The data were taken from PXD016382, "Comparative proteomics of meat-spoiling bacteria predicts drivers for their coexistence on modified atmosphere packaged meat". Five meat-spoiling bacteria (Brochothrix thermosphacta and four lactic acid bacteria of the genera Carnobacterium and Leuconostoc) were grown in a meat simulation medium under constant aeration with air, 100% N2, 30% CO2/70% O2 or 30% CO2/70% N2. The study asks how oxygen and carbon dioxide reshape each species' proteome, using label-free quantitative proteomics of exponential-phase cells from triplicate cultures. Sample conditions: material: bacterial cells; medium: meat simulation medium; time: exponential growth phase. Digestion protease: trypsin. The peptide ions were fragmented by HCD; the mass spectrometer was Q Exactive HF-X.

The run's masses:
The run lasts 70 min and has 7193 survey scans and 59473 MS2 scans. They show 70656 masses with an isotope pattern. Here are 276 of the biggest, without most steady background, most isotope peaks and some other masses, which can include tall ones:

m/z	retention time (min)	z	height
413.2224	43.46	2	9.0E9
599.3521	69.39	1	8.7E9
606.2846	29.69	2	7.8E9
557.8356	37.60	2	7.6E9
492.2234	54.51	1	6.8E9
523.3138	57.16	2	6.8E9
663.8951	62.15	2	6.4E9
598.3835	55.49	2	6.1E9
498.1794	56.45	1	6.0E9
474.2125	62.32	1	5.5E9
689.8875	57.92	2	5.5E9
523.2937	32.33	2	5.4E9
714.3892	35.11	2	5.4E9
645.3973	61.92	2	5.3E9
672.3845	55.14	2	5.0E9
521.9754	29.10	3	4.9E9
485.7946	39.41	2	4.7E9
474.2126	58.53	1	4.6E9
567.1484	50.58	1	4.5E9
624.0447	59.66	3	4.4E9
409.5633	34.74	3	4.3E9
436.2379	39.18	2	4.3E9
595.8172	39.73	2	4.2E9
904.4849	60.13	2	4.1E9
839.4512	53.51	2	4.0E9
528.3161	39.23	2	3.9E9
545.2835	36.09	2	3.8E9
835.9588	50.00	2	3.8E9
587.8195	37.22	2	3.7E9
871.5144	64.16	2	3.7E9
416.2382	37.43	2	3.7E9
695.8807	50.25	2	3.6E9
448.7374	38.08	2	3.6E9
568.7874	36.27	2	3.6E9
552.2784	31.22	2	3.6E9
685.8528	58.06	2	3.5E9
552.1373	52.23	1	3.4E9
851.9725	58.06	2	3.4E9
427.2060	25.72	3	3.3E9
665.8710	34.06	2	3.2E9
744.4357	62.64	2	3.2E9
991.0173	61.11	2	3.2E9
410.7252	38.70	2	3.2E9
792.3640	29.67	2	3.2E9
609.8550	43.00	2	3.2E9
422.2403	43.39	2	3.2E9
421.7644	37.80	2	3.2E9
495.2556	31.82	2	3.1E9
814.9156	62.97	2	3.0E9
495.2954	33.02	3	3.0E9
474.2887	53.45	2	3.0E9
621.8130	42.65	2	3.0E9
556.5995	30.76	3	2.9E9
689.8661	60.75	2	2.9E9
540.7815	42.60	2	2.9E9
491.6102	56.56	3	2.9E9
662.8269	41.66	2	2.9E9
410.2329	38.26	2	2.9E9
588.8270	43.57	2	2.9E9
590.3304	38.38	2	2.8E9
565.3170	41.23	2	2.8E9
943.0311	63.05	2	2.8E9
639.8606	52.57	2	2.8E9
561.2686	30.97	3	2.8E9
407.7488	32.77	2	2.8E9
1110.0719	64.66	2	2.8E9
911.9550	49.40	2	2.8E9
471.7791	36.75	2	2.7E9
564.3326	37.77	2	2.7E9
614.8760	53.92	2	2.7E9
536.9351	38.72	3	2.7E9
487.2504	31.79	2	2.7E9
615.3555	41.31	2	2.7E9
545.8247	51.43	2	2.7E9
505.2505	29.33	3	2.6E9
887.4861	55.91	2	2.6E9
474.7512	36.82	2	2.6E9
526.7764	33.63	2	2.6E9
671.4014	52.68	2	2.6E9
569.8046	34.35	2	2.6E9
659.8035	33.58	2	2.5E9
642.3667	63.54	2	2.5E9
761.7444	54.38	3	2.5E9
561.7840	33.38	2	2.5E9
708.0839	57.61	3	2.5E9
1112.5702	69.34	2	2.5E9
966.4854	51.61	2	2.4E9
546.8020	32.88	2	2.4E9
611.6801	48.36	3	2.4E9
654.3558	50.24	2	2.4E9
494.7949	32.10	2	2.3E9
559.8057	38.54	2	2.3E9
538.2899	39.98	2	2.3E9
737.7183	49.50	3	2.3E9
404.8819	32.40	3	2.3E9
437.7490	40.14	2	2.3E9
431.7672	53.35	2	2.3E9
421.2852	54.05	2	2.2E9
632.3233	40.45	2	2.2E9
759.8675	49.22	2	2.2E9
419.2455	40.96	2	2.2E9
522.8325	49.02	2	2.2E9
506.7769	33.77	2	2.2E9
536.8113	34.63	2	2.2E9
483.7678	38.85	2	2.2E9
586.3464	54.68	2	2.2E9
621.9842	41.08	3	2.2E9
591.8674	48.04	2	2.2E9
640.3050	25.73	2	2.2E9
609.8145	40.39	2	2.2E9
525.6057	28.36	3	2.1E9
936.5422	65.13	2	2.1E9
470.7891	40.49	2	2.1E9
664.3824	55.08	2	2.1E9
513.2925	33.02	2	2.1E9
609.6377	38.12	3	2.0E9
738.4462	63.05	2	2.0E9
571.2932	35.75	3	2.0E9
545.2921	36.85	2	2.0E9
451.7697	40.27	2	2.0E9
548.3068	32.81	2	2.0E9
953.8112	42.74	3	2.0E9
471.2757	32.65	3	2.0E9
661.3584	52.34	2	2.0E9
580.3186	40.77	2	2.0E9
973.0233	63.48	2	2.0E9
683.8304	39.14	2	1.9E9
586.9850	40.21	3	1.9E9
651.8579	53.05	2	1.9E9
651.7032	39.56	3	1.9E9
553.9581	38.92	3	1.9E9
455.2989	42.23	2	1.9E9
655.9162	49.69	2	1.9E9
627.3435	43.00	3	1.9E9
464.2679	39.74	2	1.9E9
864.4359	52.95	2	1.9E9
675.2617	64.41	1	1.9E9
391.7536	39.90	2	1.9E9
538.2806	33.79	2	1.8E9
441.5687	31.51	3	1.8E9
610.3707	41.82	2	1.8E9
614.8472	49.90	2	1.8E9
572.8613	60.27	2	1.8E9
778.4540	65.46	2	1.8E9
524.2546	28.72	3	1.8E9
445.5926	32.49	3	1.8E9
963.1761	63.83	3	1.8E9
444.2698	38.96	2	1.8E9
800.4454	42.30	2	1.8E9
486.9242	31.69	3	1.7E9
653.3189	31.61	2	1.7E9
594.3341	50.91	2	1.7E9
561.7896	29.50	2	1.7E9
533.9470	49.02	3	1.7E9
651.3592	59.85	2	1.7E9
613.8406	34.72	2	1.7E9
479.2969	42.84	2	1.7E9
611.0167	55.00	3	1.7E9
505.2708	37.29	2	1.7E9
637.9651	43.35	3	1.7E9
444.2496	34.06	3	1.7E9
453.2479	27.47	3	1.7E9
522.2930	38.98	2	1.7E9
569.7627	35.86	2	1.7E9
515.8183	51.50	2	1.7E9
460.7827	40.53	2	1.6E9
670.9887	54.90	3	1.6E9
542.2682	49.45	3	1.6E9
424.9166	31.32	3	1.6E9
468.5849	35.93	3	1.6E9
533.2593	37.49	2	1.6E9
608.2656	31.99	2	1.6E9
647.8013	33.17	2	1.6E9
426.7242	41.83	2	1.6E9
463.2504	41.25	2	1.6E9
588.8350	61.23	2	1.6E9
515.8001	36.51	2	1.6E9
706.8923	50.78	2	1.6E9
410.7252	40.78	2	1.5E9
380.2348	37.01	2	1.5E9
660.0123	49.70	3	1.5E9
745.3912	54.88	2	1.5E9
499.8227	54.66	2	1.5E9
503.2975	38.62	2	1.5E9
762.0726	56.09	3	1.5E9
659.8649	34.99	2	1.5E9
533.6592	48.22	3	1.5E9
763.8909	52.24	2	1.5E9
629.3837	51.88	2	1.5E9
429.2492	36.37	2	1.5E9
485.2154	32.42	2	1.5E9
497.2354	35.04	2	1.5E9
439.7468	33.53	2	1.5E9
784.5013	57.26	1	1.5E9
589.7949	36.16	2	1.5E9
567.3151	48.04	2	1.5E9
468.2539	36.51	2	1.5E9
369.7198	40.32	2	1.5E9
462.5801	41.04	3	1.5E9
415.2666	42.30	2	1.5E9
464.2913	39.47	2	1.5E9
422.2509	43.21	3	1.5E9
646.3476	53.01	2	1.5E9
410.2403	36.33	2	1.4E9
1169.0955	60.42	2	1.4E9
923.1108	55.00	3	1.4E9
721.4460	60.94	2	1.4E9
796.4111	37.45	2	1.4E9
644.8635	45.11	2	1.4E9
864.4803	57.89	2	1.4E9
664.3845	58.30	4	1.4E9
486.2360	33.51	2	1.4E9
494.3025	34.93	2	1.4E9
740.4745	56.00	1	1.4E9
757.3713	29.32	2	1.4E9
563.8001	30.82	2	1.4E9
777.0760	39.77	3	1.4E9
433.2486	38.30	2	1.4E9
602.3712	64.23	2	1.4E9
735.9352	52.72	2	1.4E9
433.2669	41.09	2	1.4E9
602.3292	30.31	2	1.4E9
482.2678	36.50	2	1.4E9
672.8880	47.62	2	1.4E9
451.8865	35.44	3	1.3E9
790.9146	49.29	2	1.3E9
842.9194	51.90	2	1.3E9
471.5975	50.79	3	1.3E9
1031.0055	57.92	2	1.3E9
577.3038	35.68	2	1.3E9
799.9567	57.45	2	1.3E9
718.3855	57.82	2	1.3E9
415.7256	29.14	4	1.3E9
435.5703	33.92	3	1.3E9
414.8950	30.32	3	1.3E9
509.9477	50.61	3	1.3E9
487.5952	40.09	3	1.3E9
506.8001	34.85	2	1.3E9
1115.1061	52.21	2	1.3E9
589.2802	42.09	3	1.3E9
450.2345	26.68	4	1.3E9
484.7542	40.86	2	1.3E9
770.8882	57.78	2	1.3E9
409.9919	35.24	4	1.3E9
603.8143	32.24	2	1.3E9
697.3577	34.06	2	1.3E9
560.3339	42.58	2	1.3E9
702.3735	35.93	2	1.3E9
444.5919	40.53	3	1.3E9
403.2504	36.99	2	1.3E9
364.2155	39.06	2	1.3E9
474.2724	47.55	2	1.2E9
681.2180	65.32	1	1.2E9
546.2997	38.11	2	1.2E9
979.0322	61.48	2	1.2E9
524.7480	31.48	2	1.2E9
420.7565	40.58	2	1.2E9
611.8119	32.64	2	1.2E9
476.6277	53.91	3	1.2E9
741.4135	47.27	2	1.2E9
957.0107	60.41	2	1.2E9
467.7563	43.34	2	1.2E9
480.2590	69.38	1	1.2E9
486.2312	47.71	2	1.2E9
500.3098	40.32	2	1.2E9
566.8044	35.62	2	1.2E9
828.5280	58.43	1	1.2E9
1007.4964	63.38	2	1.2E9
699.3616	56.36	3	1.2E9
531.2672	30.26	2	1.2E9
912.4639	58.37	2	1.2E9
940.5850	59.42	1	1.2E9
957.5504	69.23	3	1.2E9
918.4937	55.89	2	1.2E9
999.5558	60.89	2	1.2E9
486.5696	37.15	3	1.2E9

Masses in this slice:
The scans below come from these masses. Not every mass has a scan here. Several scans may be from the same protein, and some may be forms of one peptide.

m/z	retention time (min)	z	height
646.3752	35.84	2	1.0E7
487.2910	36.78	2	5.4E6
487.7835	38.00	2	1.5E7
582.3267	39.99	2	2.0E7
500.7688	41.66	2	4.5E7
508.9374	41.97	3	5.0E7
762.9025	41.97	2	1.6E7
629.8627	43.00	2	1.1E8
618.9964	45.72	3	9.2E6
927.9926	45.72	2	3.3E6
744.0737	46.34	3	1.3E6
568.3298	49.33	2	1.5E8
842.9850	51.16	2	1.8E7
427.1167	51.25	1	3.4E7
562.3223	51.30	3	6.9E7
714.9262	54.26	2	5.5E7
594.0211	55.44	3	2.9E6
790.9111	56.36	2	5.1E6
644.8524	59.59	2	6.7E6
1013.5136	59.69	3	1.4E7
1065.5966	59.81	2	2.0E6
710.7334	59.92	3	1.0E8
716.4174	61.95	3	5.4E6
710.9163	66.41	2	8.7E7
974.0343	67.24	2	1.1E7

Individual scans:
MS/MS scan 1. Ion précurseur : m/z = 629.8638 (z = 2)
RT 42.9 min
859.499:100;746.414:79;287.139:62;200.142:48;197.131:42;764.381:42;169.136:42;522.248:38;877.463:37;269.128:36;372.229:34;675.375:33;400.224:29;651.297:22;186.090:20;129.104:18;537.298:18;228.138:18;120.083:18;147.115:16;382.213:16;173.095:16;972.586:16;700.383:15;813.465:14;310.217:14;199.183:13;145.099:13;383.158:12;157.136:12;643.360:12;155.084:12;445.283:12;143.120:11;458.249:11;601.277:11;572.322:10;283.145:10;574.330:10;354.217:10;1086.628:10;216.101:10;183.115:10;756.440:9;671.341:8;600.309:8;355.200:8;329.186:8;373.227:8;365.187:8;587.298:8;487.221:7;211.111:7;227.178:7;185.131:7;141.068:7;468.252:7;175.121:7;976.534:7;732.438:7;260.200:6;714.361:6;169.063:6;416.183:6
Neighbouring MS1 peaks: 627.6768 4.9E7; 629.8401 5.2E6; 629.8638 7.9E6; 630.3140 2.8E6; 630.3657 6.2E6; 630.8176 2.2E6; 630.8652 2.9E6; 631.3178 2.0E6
Marked peaks: y(1) +K at 147.12, y(2) +L at 260.20, y(4) +NA at 445.28, y(5) +E at 574.33, y(6) +T at 675.38, y(7) +A at 746.41, y(8) +L at 859.50, y(9) +I at 972.59, y(10) +N at 1086.63, b(2) +AT at 173.10, b(3) +N at 287.14, b(4) +I at 400.22, y(1)-H2O at 129.10, y(6)-H2O^2 at 329.19, b(2)-H2O at 155.08, b(3)-H2O at 269.13, b(4)-H2O at 382.21, a(2) at 145.10, a(4) at 372.23, internal LA-CO at 157.14, internal LA at 185.13, internal IL-CO at 199.18, internal NI-CO at 200.14, internal TN at 216.10, internal IL at 227.18, internal NI at 228.14, internal ATEN at 416.18
Proposed sequence: ATNILATENALK
Reliability: firm
Lower-ranked matches: none close
Likely also present: ANPVILEPMM(ox)K (2+), giving b(2) at 186.09, b(3) at 283.15, y(4) at 522.25, y(5) at 651.30, y(6) at 764.38, y(7) at 877.46, y(8) at 976.53

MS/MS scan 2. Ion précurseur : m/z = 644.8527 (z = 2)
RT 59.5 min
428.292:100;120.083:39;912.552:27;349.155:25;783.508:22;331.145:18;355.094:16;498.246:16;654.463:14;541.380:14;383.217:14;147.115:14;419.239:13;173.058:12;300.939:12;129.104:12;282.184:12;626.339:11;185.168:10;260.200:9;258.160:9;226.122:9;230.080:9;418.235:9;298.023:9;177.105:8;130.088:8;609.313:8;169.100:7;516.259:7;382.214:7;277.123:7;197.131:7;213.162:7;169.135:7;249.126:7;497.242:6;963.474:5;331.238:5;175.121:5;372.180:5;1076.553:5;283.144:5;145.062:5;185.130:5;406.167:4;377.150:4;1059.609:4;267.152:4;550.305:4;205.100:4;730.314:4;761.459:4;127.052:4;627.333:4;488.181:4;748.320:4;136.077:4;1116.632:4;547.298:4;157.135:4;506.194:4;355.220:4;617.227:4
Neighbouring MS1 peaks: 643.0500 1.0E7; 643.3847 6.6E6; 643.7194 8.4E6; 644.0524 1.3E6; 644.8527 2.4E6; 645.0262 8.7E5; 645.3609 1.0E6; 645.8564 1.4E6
Marked peaks: y(1) +K at 147.12, y(2) +L at 260.20, y(3) +A at 331.24, y(4) +P at 428.29, y(5) +I at 541.38, y(6) +L at 654.46, y(7) +E at 783.51, y(8) +E at 912.55, b(2) +GN(deam) at 173.06, b(3) +G at 230.08, b(4) +F at 377.15, b(5) +E at 506.19, b(7) +EL at 748.32, y(1)-H2O at 129.10, y(1)-NH3 at 130.09, b(5)-H2O at 488.18, b(6)-H2O at 617.23, b(7)-H2O at 730.31, a(2) at 145.06, a(4) at 349.16, internal AL-CO at 157.14, internal PA at 169.10, internal GF-CO at 177.11, internal AL at 185.13, internal GF at 205.10, internal FE-CO at 249.13, internal FE at 277.12, internal IPA at 282.18, internal EEL at 372.18, internal FEE at 406.17, F immonium at 120.08
Proposed sequence: GN(deam)GFEELIPALK
Reliability: firm
Lower-ranked matches: none close

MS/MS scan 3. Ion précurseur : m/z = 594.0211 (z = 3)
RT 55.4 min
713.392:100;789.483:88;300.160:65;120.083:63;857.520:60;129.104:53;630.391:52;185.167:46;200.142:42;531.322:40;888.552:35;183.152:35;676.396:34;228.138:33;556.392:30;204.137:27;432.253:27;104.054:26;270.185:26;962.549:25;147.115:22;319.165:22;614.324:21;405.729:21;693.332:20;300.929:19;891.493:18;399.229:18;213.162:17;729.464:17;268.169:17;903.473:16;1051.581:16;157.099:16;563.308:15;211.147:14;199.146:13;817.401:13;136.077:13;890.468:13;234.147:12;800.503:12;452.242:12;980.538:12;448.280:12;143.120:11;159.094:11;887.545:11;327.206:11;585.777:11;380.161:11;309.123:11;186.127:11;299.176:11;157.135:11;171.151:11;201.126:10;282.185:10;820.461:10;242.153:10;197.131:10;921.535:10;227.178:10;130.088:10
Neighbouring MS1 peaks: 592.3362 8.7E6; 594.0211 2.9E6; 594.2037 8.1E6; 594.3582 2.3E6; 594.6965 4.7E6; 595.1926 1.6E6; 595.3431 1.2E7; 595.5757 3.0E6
Marked peaks: y(1) +K at 147.12, y(2) +G at 204.14, y(3) +D at 319.17, y(4) +L at 432.25, y(5) +V at 531.32, y(6) +V at 630.39, y(7) +V at 729.46, y(8) +A at 800.50, y(9) +G at 857.52, b(6) at 614.32, b(7) +V at 713.39, b(8)^2 +P at 405.73, b(11) +IGA at 1051.58, y(1)-H2O at 129.10, y(1)-NH3 at 130.09, y(2)-H2O at 186.13, b(10)-H2O at 962.55, internal GAV at 228.14, internal IGA at 242.15, internal PIG at 268.17, internal AVV at 270.19, internal GAVV at 327.21
Proposed sequence: AGDKLEVPIGAVVVLDGK
Reliability: firm
Lower-ranked matches: none close

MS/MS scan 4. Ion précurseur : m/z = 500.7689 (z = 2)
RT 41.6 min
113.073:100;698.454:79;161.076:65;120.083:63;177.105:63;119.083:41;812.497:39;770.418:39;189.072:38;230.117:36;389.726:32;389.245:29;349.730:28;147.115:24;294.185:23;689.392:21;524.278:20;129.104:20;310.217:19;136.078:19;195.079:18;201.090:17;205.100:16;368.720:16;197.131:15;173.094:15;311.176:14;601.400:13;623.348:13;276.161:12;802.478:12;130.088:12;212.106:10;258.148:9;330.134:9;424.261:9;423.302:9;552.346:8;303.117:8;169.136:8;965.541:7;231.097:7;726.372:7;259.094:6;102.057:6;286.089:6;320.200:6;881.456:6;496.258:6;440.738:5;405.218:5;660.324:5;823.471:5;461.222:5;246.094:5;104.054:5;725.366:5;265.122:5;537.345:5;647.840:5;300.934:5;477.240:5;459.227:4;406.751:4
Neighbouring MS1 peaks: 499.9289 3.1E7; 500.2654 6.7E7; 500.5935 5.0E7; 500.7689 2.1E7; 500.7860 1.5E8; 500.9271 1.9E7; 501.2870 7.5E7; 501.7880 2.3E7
Marked peaks: y(1) +K at 147.12, y(2) +F at 294.19, y(4) +TE at 524.28, y(5) +V at 623.35, y(6) +F at 770.42, b(2) +TQ at 230.12, y(1)-H2O at 129.10, y(1)-NH3 at 130.09, y(3)-H2O at 405.22, y(7)-NH3 at 881.46, y(7)-H2O^2 at 440.74, b(2)-H2O at 212.11, b(4)-NH3 at 459.23, internal FVTE at 477.24, E immonium at 102.06, F immonium at 120.08
Proposed sequence: TQFVTEFK at M+1
Reliability: firm
Lower-ranked matches: none close

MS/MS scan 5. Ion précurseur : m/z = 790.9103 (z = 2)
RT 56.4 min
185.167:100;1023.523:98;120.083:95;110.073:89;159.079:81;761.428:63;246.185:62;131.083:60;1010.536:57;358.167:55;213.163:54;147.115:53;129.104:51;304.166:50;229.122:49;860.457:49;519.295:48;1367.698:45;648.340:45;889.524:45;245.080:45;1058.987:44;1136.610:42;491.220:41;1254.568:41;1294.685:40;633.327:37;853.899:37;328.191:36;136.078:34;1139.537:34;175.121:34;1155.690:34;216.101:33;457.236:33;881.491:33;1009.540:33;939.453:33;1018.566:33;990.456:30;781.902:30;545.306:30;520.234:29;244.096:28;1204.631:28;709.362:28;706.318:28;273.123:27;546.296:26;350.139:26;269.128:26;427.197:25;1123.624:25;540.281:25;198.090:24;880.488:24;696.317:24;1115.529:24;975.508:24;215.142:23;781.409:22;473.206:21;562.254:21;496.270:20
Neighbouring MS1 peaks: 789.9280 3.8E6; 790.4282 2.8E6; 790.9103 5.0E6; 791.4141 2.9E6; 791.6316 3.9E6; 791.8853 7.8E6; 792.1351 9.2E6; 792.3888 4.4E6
Marked peaks: y(1) +R at 175.12, y(2) +E at 304.17, y(5) +LTD at 633.33, y(7) +NL at 860.46, y(8) +Y at 1023.52, y(9) +L at 1136.61, y(11) +GT at 1294.69, b(3) +GGT at 216.10, b(3)-H2O at 198.09, b(4)-H2O at 269.13, b(6)-H2O at 427.20, b(7)-H2O at 540.28, precursor-H2O^2 at 781.90, Y immonium at 136.08
Proposed sequence: GGTAGTLYNLLTDER
Reliability: firm
Lower-ranked matches: none close
Likely also present: VLDEIETFDVASIK (2+), giving y(1) at 147.12, b(2) at 213.16, b(3) at 328.19, b(4) at 457.24, y(8) at 880.49, y(9) at 1009.54

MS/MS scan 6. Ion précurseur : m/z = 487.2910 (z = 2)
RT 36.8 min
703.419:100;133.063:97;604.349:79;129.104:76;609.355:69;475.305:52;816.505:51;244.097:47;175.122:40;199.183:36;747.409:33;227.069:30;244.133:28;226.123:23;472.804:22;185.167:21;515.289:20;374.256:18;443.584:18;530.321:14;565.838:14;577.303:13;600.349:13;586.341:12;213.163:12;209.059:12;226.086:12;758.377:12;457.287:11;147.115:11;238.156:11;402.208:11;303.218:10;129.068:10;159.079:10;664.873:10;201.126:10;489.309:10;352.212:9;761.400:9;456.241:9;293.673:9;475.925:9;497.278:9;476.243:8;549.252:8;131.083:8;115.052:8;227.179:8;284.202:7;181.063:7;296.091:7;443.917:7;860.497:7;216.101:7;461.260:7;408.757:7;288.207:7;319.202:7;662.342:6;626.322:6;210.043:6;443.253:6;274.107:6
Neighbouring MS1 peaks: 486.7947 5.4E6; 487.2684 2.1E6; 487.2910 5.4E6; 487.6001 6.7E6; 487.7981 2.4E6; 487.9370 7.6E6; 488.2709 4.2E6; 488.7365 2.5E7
Marked peaks: y(1) +K at 147.12, y(6) at 577.30, y(8) +GI at 747.41, y(9) +I at 860.50, b(2) +II at 227.18, b(3) +G at 284.20, y(1)-H2O at 129.10, y(4)-NH3 at 402.21, a(2) at 199.18
Proposed sequence: IIGITGTNGK
Reliability: good
Lower-ranked matches: none close

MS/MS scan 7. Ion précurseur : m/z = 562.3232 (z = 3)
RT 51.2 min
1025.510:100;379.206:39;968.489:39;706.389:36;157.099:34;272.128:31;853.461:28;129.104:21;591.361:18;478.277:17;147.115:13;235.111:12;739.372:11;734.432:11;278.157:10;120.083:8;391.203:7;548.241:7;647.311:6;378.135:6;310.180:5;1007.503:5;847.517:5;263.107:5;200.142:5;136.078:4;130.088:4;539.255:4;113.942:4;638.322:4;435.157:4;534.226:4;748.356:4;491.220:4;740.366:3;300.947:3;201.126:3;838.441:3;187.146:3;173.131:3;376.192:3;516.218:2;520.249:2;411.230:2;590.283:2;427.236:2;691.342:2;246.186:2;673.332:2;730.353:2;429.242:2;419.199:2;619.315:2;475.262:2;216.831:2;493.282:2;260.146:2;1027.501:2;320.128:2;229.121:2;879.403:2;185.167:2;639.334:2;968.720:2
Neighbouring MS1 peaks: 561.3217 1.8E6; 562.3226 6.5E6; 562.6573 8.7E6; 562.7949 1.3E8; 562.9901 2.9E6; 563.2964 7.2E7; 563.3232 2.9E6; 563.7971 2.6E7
Marked peaks: y(1) +K at 147.12, y(2) +Y at 310.18, y(4) +ND at 539.26, y(5) +V at 638.32, y(6) +T at 739.37, y(7) +V at 838.44, b(4) at 493.28, b(7) +LGA at 734.43, b(8) +L at 847.52, y(1)-H2O at 129.10, y(1)-NH3 at 130.09, Y immonium at 136.08
Proposed sequence: LLHELGALVTVNDYK
Reliability: good
Lower-ranked matches: none close
Likely also present: VGDFDLVTMK (2+), giving b(2) at 157.10, b(3) at 272.13, y(2) at 278.16, y(3) at 379.21, b(4) at 419.20, y(4) at 478.28, b(5) at 534.23, y(5) at 591.36, b(6) at 647.31, y(6) at 706.39, y(7) at 853.46, y(8) at 968.49, y(9) at 1025.51

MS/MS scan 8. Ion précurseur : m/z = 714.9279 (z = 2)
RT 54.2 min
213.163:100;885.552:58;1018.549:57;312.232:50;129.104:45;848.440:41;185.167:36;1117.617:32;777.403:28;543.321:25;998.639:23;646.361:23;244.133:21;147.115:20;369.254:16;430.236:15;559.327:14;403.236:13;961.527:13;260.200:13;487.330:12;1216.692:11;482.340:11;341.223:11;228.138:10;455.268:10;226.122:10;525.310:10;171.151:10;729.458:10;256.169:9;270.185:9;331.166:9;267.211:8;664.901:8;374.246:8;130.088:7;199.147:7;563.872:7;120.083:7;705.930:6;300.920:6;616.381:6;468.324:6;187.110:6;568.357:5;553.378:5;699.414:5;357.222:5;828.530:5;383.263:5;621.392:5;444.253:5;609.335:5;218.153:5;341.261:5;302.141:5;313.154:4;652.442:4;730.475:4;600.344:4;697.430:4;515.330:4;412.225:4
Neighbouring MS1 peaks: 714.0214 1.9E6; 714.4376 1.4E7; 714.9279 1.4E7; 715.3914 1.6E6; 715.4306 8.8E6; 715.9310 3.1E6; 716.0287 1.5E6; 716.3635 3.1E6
Marked peaks: y(1) +K at 147.12, y(2) +A at 218.15, y(4) +NA at 403.24, y(6) +GV at 559.33, y(7) +S at 646.36, y(8) +M at 777.40, y(9) +A at 848.44, y(10) +L at 961.53, y(11) +G at 1018.55, y(12) +V at 1117.62, y(13) +V at 1216.69, b(2) +VL at 213.16, b(3) +V at 312.23, b(5) +VG at 468.32, b(7) +LA at 652.44, y(1)-H2O at 129.10, y(1)-NH3 at 130.09, a(2) at 185.17, internal VV-CO at 171.15, internal VV at 199.15, internal SGV-H2O at 226.12, internal SGV at 244.13, internal VVG at 256.17, internal VGL at 270.19, internal VGLA at 341.22, internal LVVG at 369.25
Proposed sequence: VLVVGLAMSGVNAAK
Reliability: firm
Lower-ranked matches: none close
Likely also present: VSDKIGVIENLLK (2+), giving b(2) at 187.11, y(2) at 260.20, b(3) at 302.14, b(4) at 430.24, y(4) at 487.33, b(5) at 543.32, b(6) at 600.34, b(7) at 699.41, y(6) at 729.46, y(7) at 828.53, y(8) at 885.55, y(9) at 998.64

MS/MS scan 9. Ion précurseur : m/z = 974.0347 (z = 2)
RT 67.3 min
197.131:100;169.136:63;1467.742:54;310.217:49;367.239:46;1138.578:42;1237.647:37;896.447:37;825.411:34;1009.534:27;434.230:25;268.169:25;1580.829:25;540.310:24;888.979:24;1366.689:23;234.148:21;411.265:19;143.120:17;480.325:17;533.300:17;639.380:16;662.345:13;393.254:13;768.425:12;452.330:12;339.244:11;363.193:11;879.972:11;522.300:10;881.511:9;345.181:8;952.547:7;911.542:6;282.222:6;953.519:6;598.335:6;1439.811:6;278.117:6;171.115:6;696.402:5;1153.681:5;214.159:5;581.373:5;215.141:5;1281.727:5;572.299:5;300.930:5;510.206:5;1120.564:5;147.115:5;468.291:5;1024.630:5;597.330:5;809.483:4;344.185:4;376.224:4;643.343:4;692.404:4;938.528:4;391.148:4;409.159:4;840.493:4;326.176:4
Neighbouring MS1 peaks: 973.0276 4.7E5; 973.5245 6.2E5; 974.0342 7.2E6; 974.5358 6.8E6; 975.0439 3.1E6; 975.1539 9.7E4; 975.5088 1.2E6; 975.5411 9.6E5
Marked peaks: y(1) +K at 147.12, y(2) +S at 234.15, y(3) +E at 363.19, y(4) +A at 434.23, y(5) +V at 533.30, y(6) +E at 662.35, y(7) +Y at 825.41, y(8) +A at 896.45, y(9) +L at 1009.53, y(10) +E at 1138.58, y(11) +V at 1237.65, y(12) +E at 1366.69, y(13) +T at 1467.74, y(14) +I at 1580.83, y(16)^2 +PV at 888.98, b(2) +GI at 171.12, b(3) +P at 268.17, b(4) +V at 367.24, b(5) +I at 480.33, b(6) +T at 581.37, b(8) +EV at 809.48, b(9) +E at 938.53, y(3)-H2O at 345.18, y(10)-H2O at 1120.56, y(16)-H2O^2 at 879.97, b(7)-H2O at 692.40, a(2) at 143.12, a(4) at 339.24, a(5) at 452.33, internal PV-CO at 169.14, internal PV at 197.13, internal IT at 215.14, internal IPV at 310.22, internal ITE-H2O at 326.18, internal ITE at 344.19, internal PVIT at 411.27, internal PVITE at 540.31, internal PVITEV at 639.38
Proposed sequence: GIPVITEVELAYEVAESK
Reliability: firm
Lower-ranked matches: none close

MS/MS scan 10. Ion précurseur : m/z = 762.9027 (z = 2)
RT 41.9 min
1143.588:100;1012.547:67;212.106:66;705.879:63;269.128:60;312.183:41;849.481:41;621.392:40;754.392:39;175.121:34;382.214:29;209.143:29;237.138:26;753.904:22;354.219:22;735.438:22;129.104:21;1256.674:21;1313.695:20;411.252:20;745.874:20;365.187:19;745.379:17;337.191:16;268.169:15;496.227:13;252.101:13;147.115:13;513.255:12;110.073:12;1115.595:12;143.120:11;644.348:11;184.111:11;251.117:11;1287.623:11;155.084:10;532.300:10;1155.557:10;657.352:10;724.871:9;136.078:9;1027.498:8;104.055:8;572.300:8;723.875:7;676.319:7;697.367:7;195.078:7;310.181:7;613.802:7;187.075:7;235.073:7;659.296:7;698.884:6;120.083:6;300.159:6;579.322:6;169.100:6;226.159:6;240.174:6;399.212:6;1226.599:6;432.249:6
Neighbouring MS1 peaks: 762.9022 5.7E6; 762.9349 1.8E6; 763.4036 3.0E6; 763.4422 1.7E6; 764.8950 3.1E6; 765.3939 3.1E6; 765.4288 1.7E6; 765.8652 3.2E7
Marked peaks: y(1) +R at 175.12, y(2) +H at 312.18, y(3) +V at 411.25, y(5) +PI at 621.39, y(6) +N at 735.44, y(7) +N at 849.48, y(8) +Y at 1012.55, y(9) +M at 1143.59, y(9)^2 at 572.30, y(10) +I at 1256.67, y(11) +G at 1313.70, y(11)^2 at 657.35, y(12)^2 +P at 705.88, b(2) +NP at 212.11, b(3) +G at 269.13, b(4) +I at 382.21, b(5) +M at 513.26, b(6) +Y at 676.32, y(12)-NH3^2 at 697.37, b(2)-NH3 at 195.08, b(3)-H2O at 251.12, b(3)-NH3 at 252.10, b(4)-NH3 at 365.19, b(5)-NH3 at 496.23, b(6)-NH3 at 659.30, a(2) at 184.11, a(4) at 354.22, precursor-NH3^2 at 754.39, internal PG at 155.08, internal VH-CO at 209.14, internal VH at 237.14, internal PGI at 268.17, internal PGIM at 399.21, M immonium at 104.06, H immonium at 110.07, Y immonium at 136.08
Proposed sequence: NPGIMYNNPIVHR
Reliability: firm
Lower-ranked matches: none close

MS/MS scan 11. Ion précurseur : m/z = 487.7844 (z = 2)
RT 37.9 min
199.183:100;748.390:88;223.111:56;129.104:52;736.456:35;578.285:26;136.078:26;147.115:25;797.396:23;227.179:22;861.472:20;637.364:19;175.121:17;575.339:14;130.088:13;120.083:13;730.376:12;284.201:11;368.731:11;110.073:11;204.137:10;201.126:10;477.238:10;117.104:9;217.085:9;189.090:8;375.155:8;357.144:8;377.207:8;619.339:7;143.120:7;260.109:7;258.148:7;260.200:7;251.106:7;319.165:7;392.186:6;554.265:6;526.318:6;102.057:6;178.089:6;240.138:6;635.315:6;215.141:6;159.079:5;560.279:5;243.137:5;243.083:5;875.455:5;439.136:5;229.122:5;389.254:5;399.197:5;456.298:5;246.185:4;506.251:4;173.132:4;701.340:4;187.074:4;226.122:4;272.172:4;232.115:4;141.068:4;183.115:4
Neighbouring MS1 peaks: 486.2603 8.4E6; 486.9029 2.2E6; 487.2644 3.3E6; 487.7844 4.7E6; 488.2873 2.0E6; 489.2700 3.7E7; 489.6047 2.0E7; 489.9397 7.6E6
Compared with scan 6, the neutral mass is about 0.99 Da heavier. Recurring here: that scan's b(2), b(3) and y(1). Shifted by that mass: scan 6's y(6) to 578.29, y(8) to 748.39, y(9) to 861.47.
Marked peaks: y(1) +K at 147.12, y(2) +G at 204.14, y(3) +N(deam) at 319.17, y(5) +GT at 477.24, y(6) +T at 578.29, y(8) +GI at 748.39, y(9) +I at 861.47, b(2) +II at 227.18, b(3) +G at 284.20, y(1)-H2O at 129.10, y(1)-NH3 at 130.09, y(6)-H2O at 560.28, y(8)-H2O at 730.38, a(2) at 199.18, internal TGTN(deam) at 375.16
Proposed sequence: IIGITGTN(deam)GK
Reliability: firm
Lower-ranked matches: none close

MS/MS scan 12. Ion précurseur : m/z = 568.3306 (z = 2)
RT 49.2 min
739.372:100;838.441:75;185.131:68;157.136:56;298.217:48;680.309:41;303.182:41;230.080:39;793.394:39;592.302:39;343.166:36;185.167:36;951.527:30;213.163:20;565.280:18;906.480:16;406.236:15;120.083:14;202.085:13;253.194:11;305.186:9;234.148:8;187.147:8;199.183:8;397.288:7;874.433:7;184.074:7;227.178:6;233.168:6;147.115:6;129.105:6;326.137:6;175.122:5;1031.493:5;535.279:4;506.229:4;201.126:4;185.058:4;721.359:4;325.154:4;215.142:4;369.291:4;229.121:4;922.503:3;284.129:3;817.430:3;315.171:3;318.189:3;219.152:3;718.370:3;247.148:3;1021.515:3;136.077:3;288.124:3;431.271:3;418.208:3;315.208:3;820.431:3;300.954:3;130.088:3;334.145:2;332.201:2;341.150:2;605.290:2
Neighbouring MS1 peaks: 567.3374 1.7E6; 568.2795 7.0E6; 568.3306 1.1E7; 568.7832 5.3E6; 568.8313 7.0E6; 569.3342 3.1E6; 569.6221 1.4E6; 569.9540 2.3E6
Marked peaks: y(1) +K at 147.12, y(2) +S at 234.15, y(3) +A at 305.19, y(4) +T at 406.24, y(5) +E at 535.28, y(6) +G at 592.30, y(7) +F at 739.37, y(8) +V at 838.44, y(9) +I at 951.53, b(2) +AL at 185.13, b(3) +I at 298.22, b(4) +V at 397.29, y(1)-H2O at 129.11, y(1)-NH3 at 130.09, y(7)-H2O at 721.36, y(8)-H2O at 820.43, a(2) at 157.14, a(4) at 369.29, internal IV-CO at 185.17, internal LI-CO at 199.18, internal IV at 213.16, internal VF-CO at 219.15, internal LI at 227.18, internal VF at 247.15, internal GET at 288.12, internal FGE at 334.15, F immonium at 120.08
Proposed sequence: ALIVFGETASK
Reliability: firm
Lower-ranked matches: none close
Likely also present: NDLLDFDQR (2+), giving y(1) at 175.12, b(2) at 230.08, y(2) at 303.18, b(3) at 343.17, y(3) at 418.21, y(4) at 565.28, y(5) at 680.31, y(6) at 793.39, y(7) at 906.48, y(8) at 1021.52

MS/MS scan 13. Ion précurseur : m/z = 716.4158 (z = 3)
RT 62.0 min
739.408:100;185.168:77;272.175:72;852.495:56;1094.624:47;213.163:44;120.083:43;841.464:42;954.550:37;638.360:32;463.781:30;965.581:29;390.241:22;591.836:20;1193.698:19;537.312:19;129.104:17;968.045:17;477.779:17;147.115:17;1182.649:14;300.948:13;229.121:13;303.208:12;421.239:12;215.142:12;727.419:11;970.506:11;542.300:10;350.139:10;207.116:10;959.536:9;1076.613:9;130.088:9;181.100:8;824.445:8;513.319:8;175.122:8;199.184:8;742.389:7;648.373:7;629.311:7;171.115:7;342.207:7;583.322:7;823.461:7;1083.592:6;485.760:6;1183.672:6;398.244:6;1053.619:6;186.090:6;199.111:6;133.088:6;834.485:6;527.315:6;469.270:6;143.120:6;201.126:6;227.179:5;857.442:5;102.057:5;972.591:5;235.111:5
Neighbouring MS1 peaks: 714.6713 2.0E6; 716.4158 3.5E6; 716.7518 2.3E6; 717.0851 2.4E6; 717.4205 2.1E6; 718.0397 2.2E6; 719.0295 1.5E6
Marked peaks: y(1) +K at 147.12, y(3) +GV at 303.21, y(4) +S at 390.24, y(5) +F at 537.31, y(6) +T at 638.36, y(7) +T at 739.41, y(8) +L at 852.50, y(9) +L at 965.58, y(10) +E at 1094.62, y(11) +V at 1193.70, y(18)^2 at 968.05, b(2) +LV at 213.16, b(4) +GQ at 398.24, b(7) +SNK at 727.42, b(8) +N at 841.46, b(8)^2 at 421.24, b(9) +I at 954.55, b(9)^2 at 477.78, b(10) +V at 1053.62, b(10)^2 at 527.32, b(11)^2 +E at 591.84, b(12)^2 +L at 648.37, y(1)-H2O at 129.10, y(1)-NH3 at 130.09, y(8)-H2O at 834.49, y(10)-H2O at 1076.61, y(18)-NH3^2 at 959.54, b(8)-H2O at 823.46, b(8)-NH3 at 824.45, b(9)-NH3^2 at 469.27, b(11)-NH3^2 at 583.32, a(2) at 185.17, internal GQ at 186.09, internal LL-CO at 199.18, internal VE-CO at 201.13, internal FS-CO at 207.12, internal LT at 215.14, internal LL at 227.18, internal VE at 229.12, internal FS at 235.11, internal IVE at 342.21, E immonium at 102.06, F immonium at 120.08
Proposed sequence: LVGQSNKNIVELLTTFSGVK
Reliability: firm
Lower-ranked matches: none close

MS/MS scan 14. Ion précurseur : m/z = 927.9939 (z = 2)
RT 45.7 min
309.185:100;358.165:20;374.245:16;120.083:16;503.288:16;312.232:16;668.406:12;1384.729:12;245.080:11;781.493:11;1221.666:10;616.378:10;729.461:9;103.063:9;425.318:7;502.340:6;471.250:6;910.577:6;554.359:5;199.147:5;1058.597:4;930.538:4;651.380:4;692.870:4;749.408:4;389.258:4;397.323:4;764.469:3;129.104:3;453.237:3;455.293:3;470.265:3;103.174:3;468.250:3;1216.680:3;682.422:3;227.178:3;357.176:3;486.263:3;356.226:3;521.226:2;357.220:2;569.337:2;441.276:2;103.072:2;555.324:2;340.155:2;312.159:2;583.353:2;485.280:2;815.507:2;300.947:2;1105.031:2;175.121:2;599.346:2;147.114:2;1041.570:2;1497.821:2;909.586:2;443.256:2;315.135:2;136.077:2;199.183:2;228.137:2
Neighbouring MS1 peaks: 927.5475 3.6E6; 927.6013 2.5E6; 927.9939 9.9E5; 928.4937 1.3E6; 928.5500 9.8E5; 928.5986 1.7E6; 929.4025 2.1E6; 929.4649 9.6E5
Marked peaks: y(1) +K at 147.11, y(3) +NK at 389.26, y(4) +L at 502.34, y(7) +EAI at 815.51, y(8) +D at 930.54, y(9) +Q at 1058.60, y(10) +Y at 1221.67, y(11) +Y at 1384.73, y(11)^2 at 692.87, y(12) +I at 1497.82, y(12)^2 at 749.41, b(2) +ED at 245.08, b(3) +I at 358.17, b(4) +I at 471.25, y(1)-H2O at 129.10, y(9)-NH3 at 1041.57, b(3)-H2O at 340.16, b(4)-H2O at 453.24, a(4) at 443.26, Y immonium at 136.08
Proposed sequence: EDIIYYQDEAILNKK
Reliability: firm
Lower-ranked matches: none close

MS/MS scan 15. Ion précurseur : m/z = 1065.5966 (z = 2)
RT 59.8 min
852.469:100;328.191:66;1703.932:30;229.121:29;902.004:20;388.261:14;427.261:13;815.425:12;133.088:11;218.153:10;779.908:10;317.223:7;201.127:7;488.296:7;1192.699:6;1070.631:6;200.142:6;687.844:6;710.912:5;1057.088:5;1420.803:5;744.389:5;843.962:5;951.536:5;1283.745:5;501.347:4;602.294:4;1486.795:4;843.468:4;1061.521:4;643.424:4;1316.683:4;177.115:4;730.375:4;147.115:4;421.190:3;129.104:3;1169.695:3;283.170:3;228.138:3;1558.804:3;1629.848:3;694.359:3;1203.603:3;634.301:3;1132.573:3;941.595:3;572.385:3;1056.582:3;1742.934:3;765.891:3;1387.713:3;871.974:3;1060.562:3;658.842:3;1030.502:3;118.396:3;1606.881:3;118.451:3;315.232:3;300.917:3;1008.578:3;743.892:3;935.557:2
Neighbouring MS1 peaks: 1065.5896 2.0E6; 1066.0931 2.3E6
Marked peaks: y(1) +K at 147.12, y(2) +A at 218.15, y(3) +V at 317.22, y(4) +A at 388.26, y(5) +I at 501.35, y(6) +A at 572.39, y(7) +A at 643.42, y(10) +NAL at 941.60, y(11) +E at 1070.63, y(12) +V at 1169.70, y(13) +N at 1283.75, y(14) +H at 1420.80, y(14)^2 at 710.91, y(16) +GE at 1606.88, y(17) +P at 1703.93, y(17)^2 at 852.47, y(18)^2 +V at 902.00, y(19)^2 +V at 951.54, b(2) +DI at 229.12, b(3) +V at 328.19, b(4) +V at 427.26, b(10) at 1060.56, b(13)^2 +ENA at 687.84, b(14)^2 +L at 744.39, b(15) +A at 1558.80, b(15)^2 at 779.91, b(16) +A at 1629.85, b(16)^2 at 815.43, b(17) +I at 1742.93, b(17)^2 at 871.97, y(1)-H2O at 129.10, y(2)-H2O at 200.14, y(17)-H2O^2 at 843.47, y(17)-NH3^2 at 843.96, a(2) at 201.13, precursor-H2O^2 at 1056.58, precursor-NH3^2 at 1057.09, internal PGEH at 421.19, internal PGEHNV at 634.30
Proposed sequence: DIVVPGEHNVENALAAIAVAK
Reliability: firm
Lower-ranked matches: none close

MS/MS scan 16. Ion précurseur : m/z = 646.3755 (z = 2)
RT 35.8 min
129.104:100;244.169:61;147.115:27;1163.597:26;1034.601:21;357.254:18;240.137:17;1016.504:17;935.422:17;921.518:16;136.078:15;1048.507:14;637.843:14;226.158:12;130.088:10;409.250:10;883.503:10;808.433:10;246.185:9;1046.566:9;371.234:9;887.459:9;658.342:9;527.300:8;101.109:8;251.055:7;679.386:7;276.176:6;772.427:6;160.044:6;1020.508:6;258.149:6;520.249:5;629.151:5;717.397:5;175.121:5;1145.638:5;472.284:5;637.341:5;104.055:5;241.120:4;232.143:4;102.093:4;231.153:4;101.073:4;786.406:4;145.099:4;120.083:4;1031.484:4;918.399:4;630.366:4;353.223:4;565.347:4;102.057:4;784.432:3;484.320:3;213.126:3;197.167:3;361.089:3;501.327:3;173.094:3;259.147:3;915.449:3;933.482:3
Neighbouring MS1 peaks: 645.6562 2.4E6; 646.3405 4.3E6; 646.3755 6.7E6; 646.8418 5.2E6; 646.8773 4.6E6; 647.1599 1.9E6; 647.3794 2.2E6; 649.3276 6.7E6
Marked peaks: y(1) +K at 147.12, y(2) +V at 246.19, y(3) +Y at 409.25, y(5) +GV at 565.35, y(6) +N at 679.39, y(7) +E at 808.43, y(8) +L at 921.52, y(9) +I at 1034.60, b(2) +KE at 258.15, b(3) +I at 371.23, b(4) +L at 484.32, b(7) +ENG at 784.43, b(8) +V at 883.50, b(9) +Y at 1046.57, b(10) +V at 1145.64, y(1)-H2O at 129.10, y(1)-NH3 at 130.09, b(2)-H2O at 240.14, b(2)-NH3 at 241.12, b(3)-H2O at 353.22, a(1) at 101.11, E immonium at 102.06, Y immonium at 136.08
Proposed sequence: KEILENGVYVK
Reliability: firm
Lower-ranked matches: none close
Likely also present: KFEDNSVDLPK (2+), giving y(2) at 244.17, b(2) at 276.18, y(3) at 357.25, y(4) at 472.28, b(4) at 520.25, y(7) at 772.43, y(8) at 887.46, b(8) at 935.42, y(9) at 1016.50, b(9) at 1048.51

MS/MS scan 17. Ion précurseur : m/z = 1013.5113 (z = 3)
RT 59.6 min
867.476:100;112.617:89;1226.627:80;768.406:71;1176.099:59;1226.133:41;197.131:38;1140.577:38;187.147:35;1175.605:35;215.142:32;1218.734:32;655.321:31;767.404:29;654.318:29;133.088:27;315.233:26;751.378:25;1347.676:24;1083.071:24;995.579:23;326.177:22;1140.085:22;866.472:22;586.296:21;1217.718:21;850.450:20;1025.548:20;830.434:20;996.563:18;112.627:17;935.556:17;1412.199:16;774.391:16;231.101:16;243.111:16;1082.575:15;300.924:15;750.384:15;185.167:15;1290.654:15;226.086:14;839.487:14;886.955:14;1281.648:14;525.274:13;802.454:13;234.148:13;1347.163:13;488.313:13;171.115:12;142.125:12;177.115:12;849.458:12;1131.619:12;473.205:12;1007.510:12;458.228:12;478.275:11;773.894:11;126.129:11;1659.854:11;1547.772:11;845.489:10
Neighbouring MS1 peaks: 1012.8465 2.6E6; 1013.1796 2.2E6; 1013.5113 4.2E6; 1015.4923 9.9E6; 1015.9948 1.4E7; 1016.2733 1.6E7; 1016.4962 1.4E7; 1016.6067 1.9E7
Marked peaks: y(2) +SK at 234.15, y(9) at 1131.62, y(12)^2 +NWD at 773.89, y(13) +L at 1659.85, y(13)^2 at 830.43, y(17)^2 at 1082.58, y(18)^2 +D at 1140.09, y(19)^2 +A at 1175.61, y(20)^2 +T at 1226.13, y(22)^2 +NQ at 1347.16, b(2) +IT at 215.14, b(4) +EN at 458.23, b(5) +Q at 586.30, y(21)-NH3^2 at 1281.65, b(2)-H2O at 197.13, b(3)-H2O at 326.18, a(2) at 187.15, y(12)^2 M+1 at 774.39, y(17)^2 M+1 at 1083.07, y(18)^2 M+1 at 1140.58, y(19)^2 M+1 at 1176.10, y(20)^2 M+1 at 1226.63, y(22)^2 M+1 at 1347.68
Proposed sequence: ITENQTADDYLILNWDQEELRELSK at M+2
Reliability: tentative
Lower-ranked matches: ITENQTADDYLILN(deam)WDQEELRELSK at M+1 - speculative; ITENQ(deam)TADDYLILNWDQEELRELSK at M+1 - speculative
The 1 Da shift has two readings: isotope or deamidation.

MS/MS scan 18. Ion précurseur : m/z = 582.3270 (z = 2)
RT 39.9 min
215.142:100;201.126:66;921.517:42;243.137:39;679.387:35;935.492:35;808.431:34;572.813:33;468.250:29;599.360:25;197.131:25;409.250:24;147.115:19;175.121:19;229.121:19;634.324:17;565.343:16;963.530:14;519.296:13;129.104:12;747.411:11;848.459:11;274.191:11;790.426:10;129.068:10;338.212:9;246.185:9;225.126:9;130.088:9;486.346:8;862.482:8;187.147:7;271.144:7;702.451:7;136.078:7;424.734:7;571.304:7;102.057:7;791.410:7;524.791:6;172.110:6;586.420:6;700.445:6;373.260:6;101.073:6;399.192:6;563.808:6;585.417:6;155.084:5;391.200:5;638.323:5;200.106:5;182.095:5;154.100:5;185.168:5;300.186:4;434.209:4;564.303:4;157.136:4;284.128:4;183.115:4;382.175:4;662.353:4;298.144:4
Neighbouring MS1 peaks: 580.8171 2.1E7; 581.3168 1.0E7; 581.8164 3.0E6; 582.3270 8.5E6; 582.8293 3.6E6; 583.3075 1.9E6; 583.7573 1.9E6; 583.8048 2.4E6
Compared with scan 16, the neutral mass is about 128.10 Da lighter. The peaks in common include scan 16's y(1), y(2), y(3), y(5), y(6), y(7) and y(8). Moved by the same mass: that scan's b(3) to 243.14 (b(2) here).
Marked peaks: y(1) +K at 147.12, y(2) +V at 246.19, y(3) +Y at 409.25, y(5) +GV at 565.34, y(6) +N at 679.39, y(7) +E at 808.43, y(8) +L at 921.52, b(2) +EI at 243.14, y(1)-H2O at 129.10, y(1)-NH3 at 130.09, y(7)-H2O at 790.43, y(7)-NH3 at 791.41, b(2)-H2O at 225.13, b(3)-H2O at 338.21, b(6)-H2O at 638.32, a(1) at 102.06, a(2) at 215.14, internal NGV at 271.14, internal NGVY at 434.21, Y immonium at 136.08
Proposed sequence: EILENGVYVK
Reliability: firm
Lower-ranked matches: none close
Likely also present: QATC(cam)DVLVVR (2+), giving y(1) at 175.12, b(2) at 200.11, y(2) at 274.19, y(3) at 373.26, y(4) at 486.35, y(5) at 585.42, y(6) at 700.45

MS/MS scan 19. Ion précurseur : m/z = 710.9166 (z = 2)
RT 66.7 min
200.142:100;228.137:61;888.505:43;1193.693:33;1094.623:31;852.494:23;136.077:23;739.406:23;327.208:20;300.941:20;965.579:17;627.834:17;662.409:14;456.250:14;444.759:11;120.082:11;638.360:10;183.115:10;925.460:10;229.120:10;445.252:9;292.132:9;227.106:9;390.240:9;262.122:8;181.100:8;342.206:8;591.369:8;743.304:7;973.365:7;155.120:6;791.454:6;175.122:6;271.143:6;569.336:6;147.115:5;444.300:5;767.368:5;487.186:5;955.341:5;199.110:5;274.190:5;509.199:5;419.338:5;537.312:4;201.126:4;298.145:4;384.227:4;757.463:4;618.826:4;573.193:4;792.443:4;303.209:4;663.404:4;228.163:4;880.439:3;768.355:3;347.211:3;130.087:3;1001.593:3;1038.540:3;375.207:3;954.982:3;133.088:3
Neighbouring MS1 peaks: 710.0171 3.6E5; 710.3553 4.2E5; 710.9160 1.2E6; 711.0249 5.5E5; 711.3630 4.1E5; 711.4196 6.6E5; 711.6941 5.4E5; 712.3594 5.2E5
Relative to scan 13, the neutral mass is about 726.41 Da lighter. The peaks in common include scan 13's y(4), y(5), y(6), y(7), y(8), y(9), y(10) and y(11). Moved by the same mass: scan 13's b(9) to 228.14 (b(2) here), b(10) to 327.21 (b(3) here).
Marked peaks: y(1) +K at 147.12, y(3) +GV at 303.21, y(4) +S at 390.24, y(5) +F at 537.31, y(6) +T at 638.36, y(7) +T at 739.41, y(8) +L at 852.49, y(9) +L at 965.58, y(10) +E at 1094.62, y(11) +V at 1193.69, b(2) +NI at 228.14, b(3) +V at 327.21, b(4) +E at 456.25, b(5) +L at 569.34, y(1)-NH3 at 130.09, a(2) at 200.14, internal VE-CO at 201.13, internal VE at 229.12, internal FSG at 292.13, internal IVE at 342.21, F immonium at 120.08
Proposed sequence: NIVELLTTFSGVK
Reliability: firm
Lower-ranked matches: none close

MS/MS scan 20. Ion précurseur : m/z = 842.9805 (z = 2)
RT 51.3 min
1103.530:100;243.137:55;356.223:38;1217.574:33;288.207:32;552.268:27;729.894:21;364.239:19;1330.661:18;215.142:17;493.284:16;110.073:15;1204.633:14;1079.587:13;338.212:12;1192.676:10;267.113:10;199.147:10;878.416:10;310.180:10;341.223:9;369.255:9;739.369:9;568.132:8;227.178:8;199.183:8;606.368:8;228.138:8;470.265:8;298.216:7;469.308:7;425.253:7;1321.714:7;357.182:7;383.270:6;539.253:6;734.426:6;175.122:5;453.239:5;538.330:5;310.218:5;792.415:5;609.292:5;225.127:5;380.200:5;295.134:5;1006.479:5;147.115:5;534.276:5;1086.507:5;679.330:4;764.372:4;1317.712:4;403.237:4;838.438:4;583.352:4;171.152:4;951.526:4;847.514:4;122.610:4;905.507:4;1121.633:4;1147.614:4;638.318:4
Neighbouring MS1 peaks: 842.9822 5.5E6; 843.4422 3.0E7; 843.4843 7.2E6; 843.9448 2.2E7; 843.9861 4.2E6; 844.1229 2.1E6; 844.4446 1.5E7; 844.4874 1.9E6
The same neutral mass as scan 7, at another charge and at about the same time. Recurring here: scan 7's b(7), b(8), y(1), y(2), y(4), y(5), y(6) and y(7).
Marked peaks: y(1) +K at 147.12, y(2) +Y at 310.18, y(4) +ND at 539.25, y(5) +V at 638.32, y(6) +T at 739.37, y(7) +V at 838.44, y(8) +L at 951.53, y(10) +GA at 1079.59, y(11) +L at 1192.68, y(12) +E at 1321.71, y(13)^2 +H at 729.89, b(2) +LL at 227.18, b(3) +H at 364.24, b(4) +E at 493.28, b(5) +L at 606.37, b(7) +GA at 734.43, b(8) +L at 847.51, a(2) at 199.18, internal GALV at 341.22, internal LHE at 380.20, H immonium at 110.07
Proposed sequence: LLHELGALVTVNDYK
Reliability: firm
Lower-ranked matches: none close
Likely also present: ELILNPQNTEMDIR (2+), giving y(1) at 175.12, b(2) at 243.14, y(2) at 288.21, b(3) at 356.22, y(3) at 403.24, b(4) at 469.31, y(4) at 534.28, b(5) at 583.35, y(6) at 764.37, y(7) at 878.42, y(8) at 1006.48, y(9) at 1103.53, y(10) at 1217.57, y(11) at 1330.66

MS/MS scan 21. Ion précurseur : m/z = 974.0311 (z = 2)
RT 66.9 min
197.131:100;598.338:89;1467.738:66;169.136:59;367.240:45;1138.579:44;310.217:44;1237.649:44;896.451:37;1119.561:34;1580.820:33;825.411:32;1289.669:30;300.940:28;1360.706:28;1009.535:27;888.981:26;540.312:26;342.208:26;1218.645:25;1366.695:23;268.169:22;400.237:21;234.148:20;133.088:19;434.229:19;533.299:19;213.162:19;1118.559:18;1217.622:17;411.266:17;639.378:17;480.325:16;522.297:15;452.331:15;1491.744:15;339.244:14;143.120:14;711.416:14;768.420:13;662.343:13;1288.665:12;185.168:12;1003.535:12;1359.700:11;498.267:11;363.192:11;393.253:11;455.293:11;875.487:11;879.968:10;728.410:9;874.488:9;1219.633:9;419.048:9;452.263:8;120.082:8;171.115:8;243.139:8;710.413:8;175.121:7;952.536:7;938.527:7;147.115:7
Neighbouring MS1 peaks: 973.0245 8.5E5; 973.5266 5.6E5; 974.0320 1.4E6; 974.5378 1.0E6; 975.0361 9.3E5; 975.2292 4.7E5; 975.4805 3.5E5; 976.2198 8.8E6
The same precursor as scan 9 and at about the same time. The peaks in common include that scan's y(8), y(9), y(10), y(11), y(12), y(13), y(14) and y(16)^2.
Marked peaks: y(1) +K at 147.12, y(2) +S at 234.15, y(3) +E at 363.19, y(4) +A at 434.23, y(5) +V at 533.30, y(6) +E at 662.34, y(7) +Y at 825.41, y(8) +A at 896.45, y(9) +L at 1009.54, y(10) +E at 1138.58, y(11) +V at 1237.65, y(12) +E at 1366.70, y(13) +T at 1467.74, y(14) +I at 1580.82, y(16)^2 +PV at 888.98, b(2) +GI at 171.12, b(3) +P at 268.17, b(4) +V at 367.24, b(5) +I at 480.33, b(7) +TE at 710.41, b(9) +VE at 938.53, y(11)-H2O at 1219.63, y(16)-H2O^2 at 879.97, a(2) at 143.12, a(4) at 339.24, a(5) at 452.33, internal IPV at 310.22, internal PVIT at 411.27, internal PVITE at 540.31, internal PVITEV at 639.38
Proposed sequence: GIPVITEVELAYEVAESK
Reliability: firm
Lower-ranked matches: none close
Likely also present: VLELMAAVDEYIPTPQR (2+), giving y(1) at 175.12, b(2) at 213.16, b(3) at 342.21, y(3) at 400.24, b(4) at 455.29, y(5) at 598.34, b(7) at 728.41, y(7) at 874.49, y(8) at 1003.54, y(9) at 1118.56, y(11) at 1288.67, y(12) at 1359.70

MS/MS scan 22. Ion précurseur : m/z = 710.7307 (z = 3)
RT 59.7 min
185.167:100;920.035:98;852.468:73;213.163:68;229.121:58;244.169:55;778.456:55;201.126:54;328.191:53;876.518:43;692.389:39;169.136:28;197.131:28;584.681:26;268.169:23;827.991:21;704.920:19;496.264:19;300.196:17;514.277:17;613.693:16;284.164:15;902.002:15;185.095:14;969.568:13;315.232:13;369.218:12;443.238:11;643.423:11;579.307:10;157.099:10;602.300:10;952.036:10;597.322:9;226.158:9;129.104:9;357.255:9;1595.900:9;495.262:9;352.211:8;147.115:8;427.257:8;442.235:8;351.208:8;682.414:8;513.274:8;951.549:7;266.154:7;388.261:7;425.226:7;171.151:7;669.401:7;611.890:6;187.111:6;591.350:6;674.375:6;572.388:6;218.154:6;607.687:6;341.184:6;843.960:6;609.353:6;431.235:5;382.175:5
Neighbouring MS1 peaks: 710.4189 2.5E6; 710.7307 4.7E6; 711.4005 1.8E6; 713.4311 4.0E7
The same neutral mass as scan 15, at another charge and at about the same time. Shared peaks include that scan's b(4), y(1), y(2), y(4), y(6), y(7), y(17)^2 and y(18)^2.
Marked peaks: y(1) +K at 147.12, y(2) +A at 218.15, y(4) +AV at 388.26, y(6) +AI at 572.39, y(7) +A at 643.42, y(17)^2 at 852.47, y(18)^2 +V at 902.00, b(2) +DI at 229.12, b(3) +V at 328.19, b(4) +V at 427.26, y(1)-H2O at 129.10, y(17)-NH3^2 at 843.96, a(2) at 201.13, a(3) at 300.20
Proposed sequence: DIVVPGEHNVENALAAIAVAK
Reliability: good
Lower-ranked matches: none close

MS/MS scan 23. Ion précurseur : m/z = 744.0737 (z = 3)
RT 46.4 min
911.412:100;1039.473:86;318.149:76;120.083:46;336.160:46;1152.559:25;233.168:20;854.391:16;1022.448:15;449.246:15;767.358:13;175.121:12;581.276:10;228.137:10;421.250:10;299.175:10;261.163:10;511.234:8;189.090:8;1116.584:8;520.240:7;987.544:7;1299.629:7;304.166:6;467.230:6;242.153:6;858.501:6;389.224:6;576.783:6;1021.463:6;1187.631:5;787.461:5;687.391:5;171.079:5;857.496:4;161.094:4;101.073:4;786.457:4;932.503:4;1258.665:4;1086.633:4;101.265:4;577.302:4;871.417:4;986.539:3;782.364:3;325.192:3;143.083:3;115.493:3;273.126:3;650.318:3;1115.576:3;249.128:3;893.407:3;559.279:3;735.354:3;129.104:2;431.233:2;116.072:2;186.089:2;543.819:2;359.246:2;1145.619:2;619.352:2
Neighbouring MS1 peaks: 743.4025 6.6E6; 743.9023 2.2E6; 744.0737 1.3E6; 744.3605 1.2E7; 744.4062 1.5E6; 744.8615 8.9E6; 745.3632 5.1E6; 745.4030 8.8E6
Marked peaks: no assignments
Proposed sequence: unassigned

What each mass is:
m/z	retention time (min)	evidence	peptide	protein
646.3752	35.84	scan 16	KEILENGVYVK	murD
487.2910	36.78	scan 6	IIGITGTNGK	murD
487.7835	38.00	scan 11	IIGITGTN(deam)GK	murD
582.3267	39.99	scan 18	EILENGVYVK	murD
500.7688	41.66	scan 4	TQFVTEFK at M+1	murD
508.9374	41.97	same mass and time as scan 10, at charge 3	NPGIMYNNPIVHR	murD
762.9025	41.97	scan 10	NPGIMYNNPIVHR	murD
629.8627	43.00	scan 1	ATNILATENALK	murD
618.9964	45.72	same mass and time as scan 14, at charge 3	EDIIYYQDEAILNKK	murD
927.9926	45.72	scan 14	EDIIYYQDEAILNKK	murD
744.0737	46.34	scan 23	not assigned	-
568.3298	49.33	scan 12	ALIVFGETASK	murD
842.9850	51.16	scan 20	LLHELGALVTVNDYK	murD
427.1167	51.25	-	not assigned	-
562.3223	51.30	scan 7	LLHELGALVTVNDYK	murD
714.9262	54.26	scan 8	VLVVGLAMSGVNAAK	murD
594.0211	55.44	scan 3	AGDKLEVPIGAVVVLDGK	tadA
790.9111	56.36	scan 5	GGTAGTLYNLLTDER	tadA
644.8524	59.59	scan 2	GN(deam)GFEELIPALK	murD
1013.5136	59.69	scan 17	ITENQTADDYLILNWDQEELRELSK at M+2 (uncertain)	murD
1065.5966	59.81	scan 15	DIVVPGEHNVENALAAIAVAK	murD
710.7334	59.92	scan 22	DIVVPGEHNVENALAAIAVAK	murD
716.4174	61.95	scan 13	LVGQSNKNIVELLTTFSGVK	murD
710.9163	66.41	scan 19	NIVELLTTFSGVK	murD
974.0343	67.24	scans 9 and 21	GIPVITEVELAYEVAESK	murD

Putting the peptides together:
- Scans 1, 2, 4, 6, 7, 8, 9, 10, 11, 12, 13, 14, 15, 16, 17, 18, 19, 20, 21 and 22: 16 peptides of UDP-N-acetylmuramoylalanine--D-glutamate ligase (murD, A0A7Z8CWW4). These scans cover residues 12-41, 79-91, 96-123, 212-236, 248-314, 317-324, 334-345, 361-372 and 376-386 of its 460 residues.
- Scans 3 and 5: 2 peptides of tRNA-specific adenosine deaminase (tadA, A0A5E9H613). These scans cover residues 21-38 and 110-124 of its 171 residues.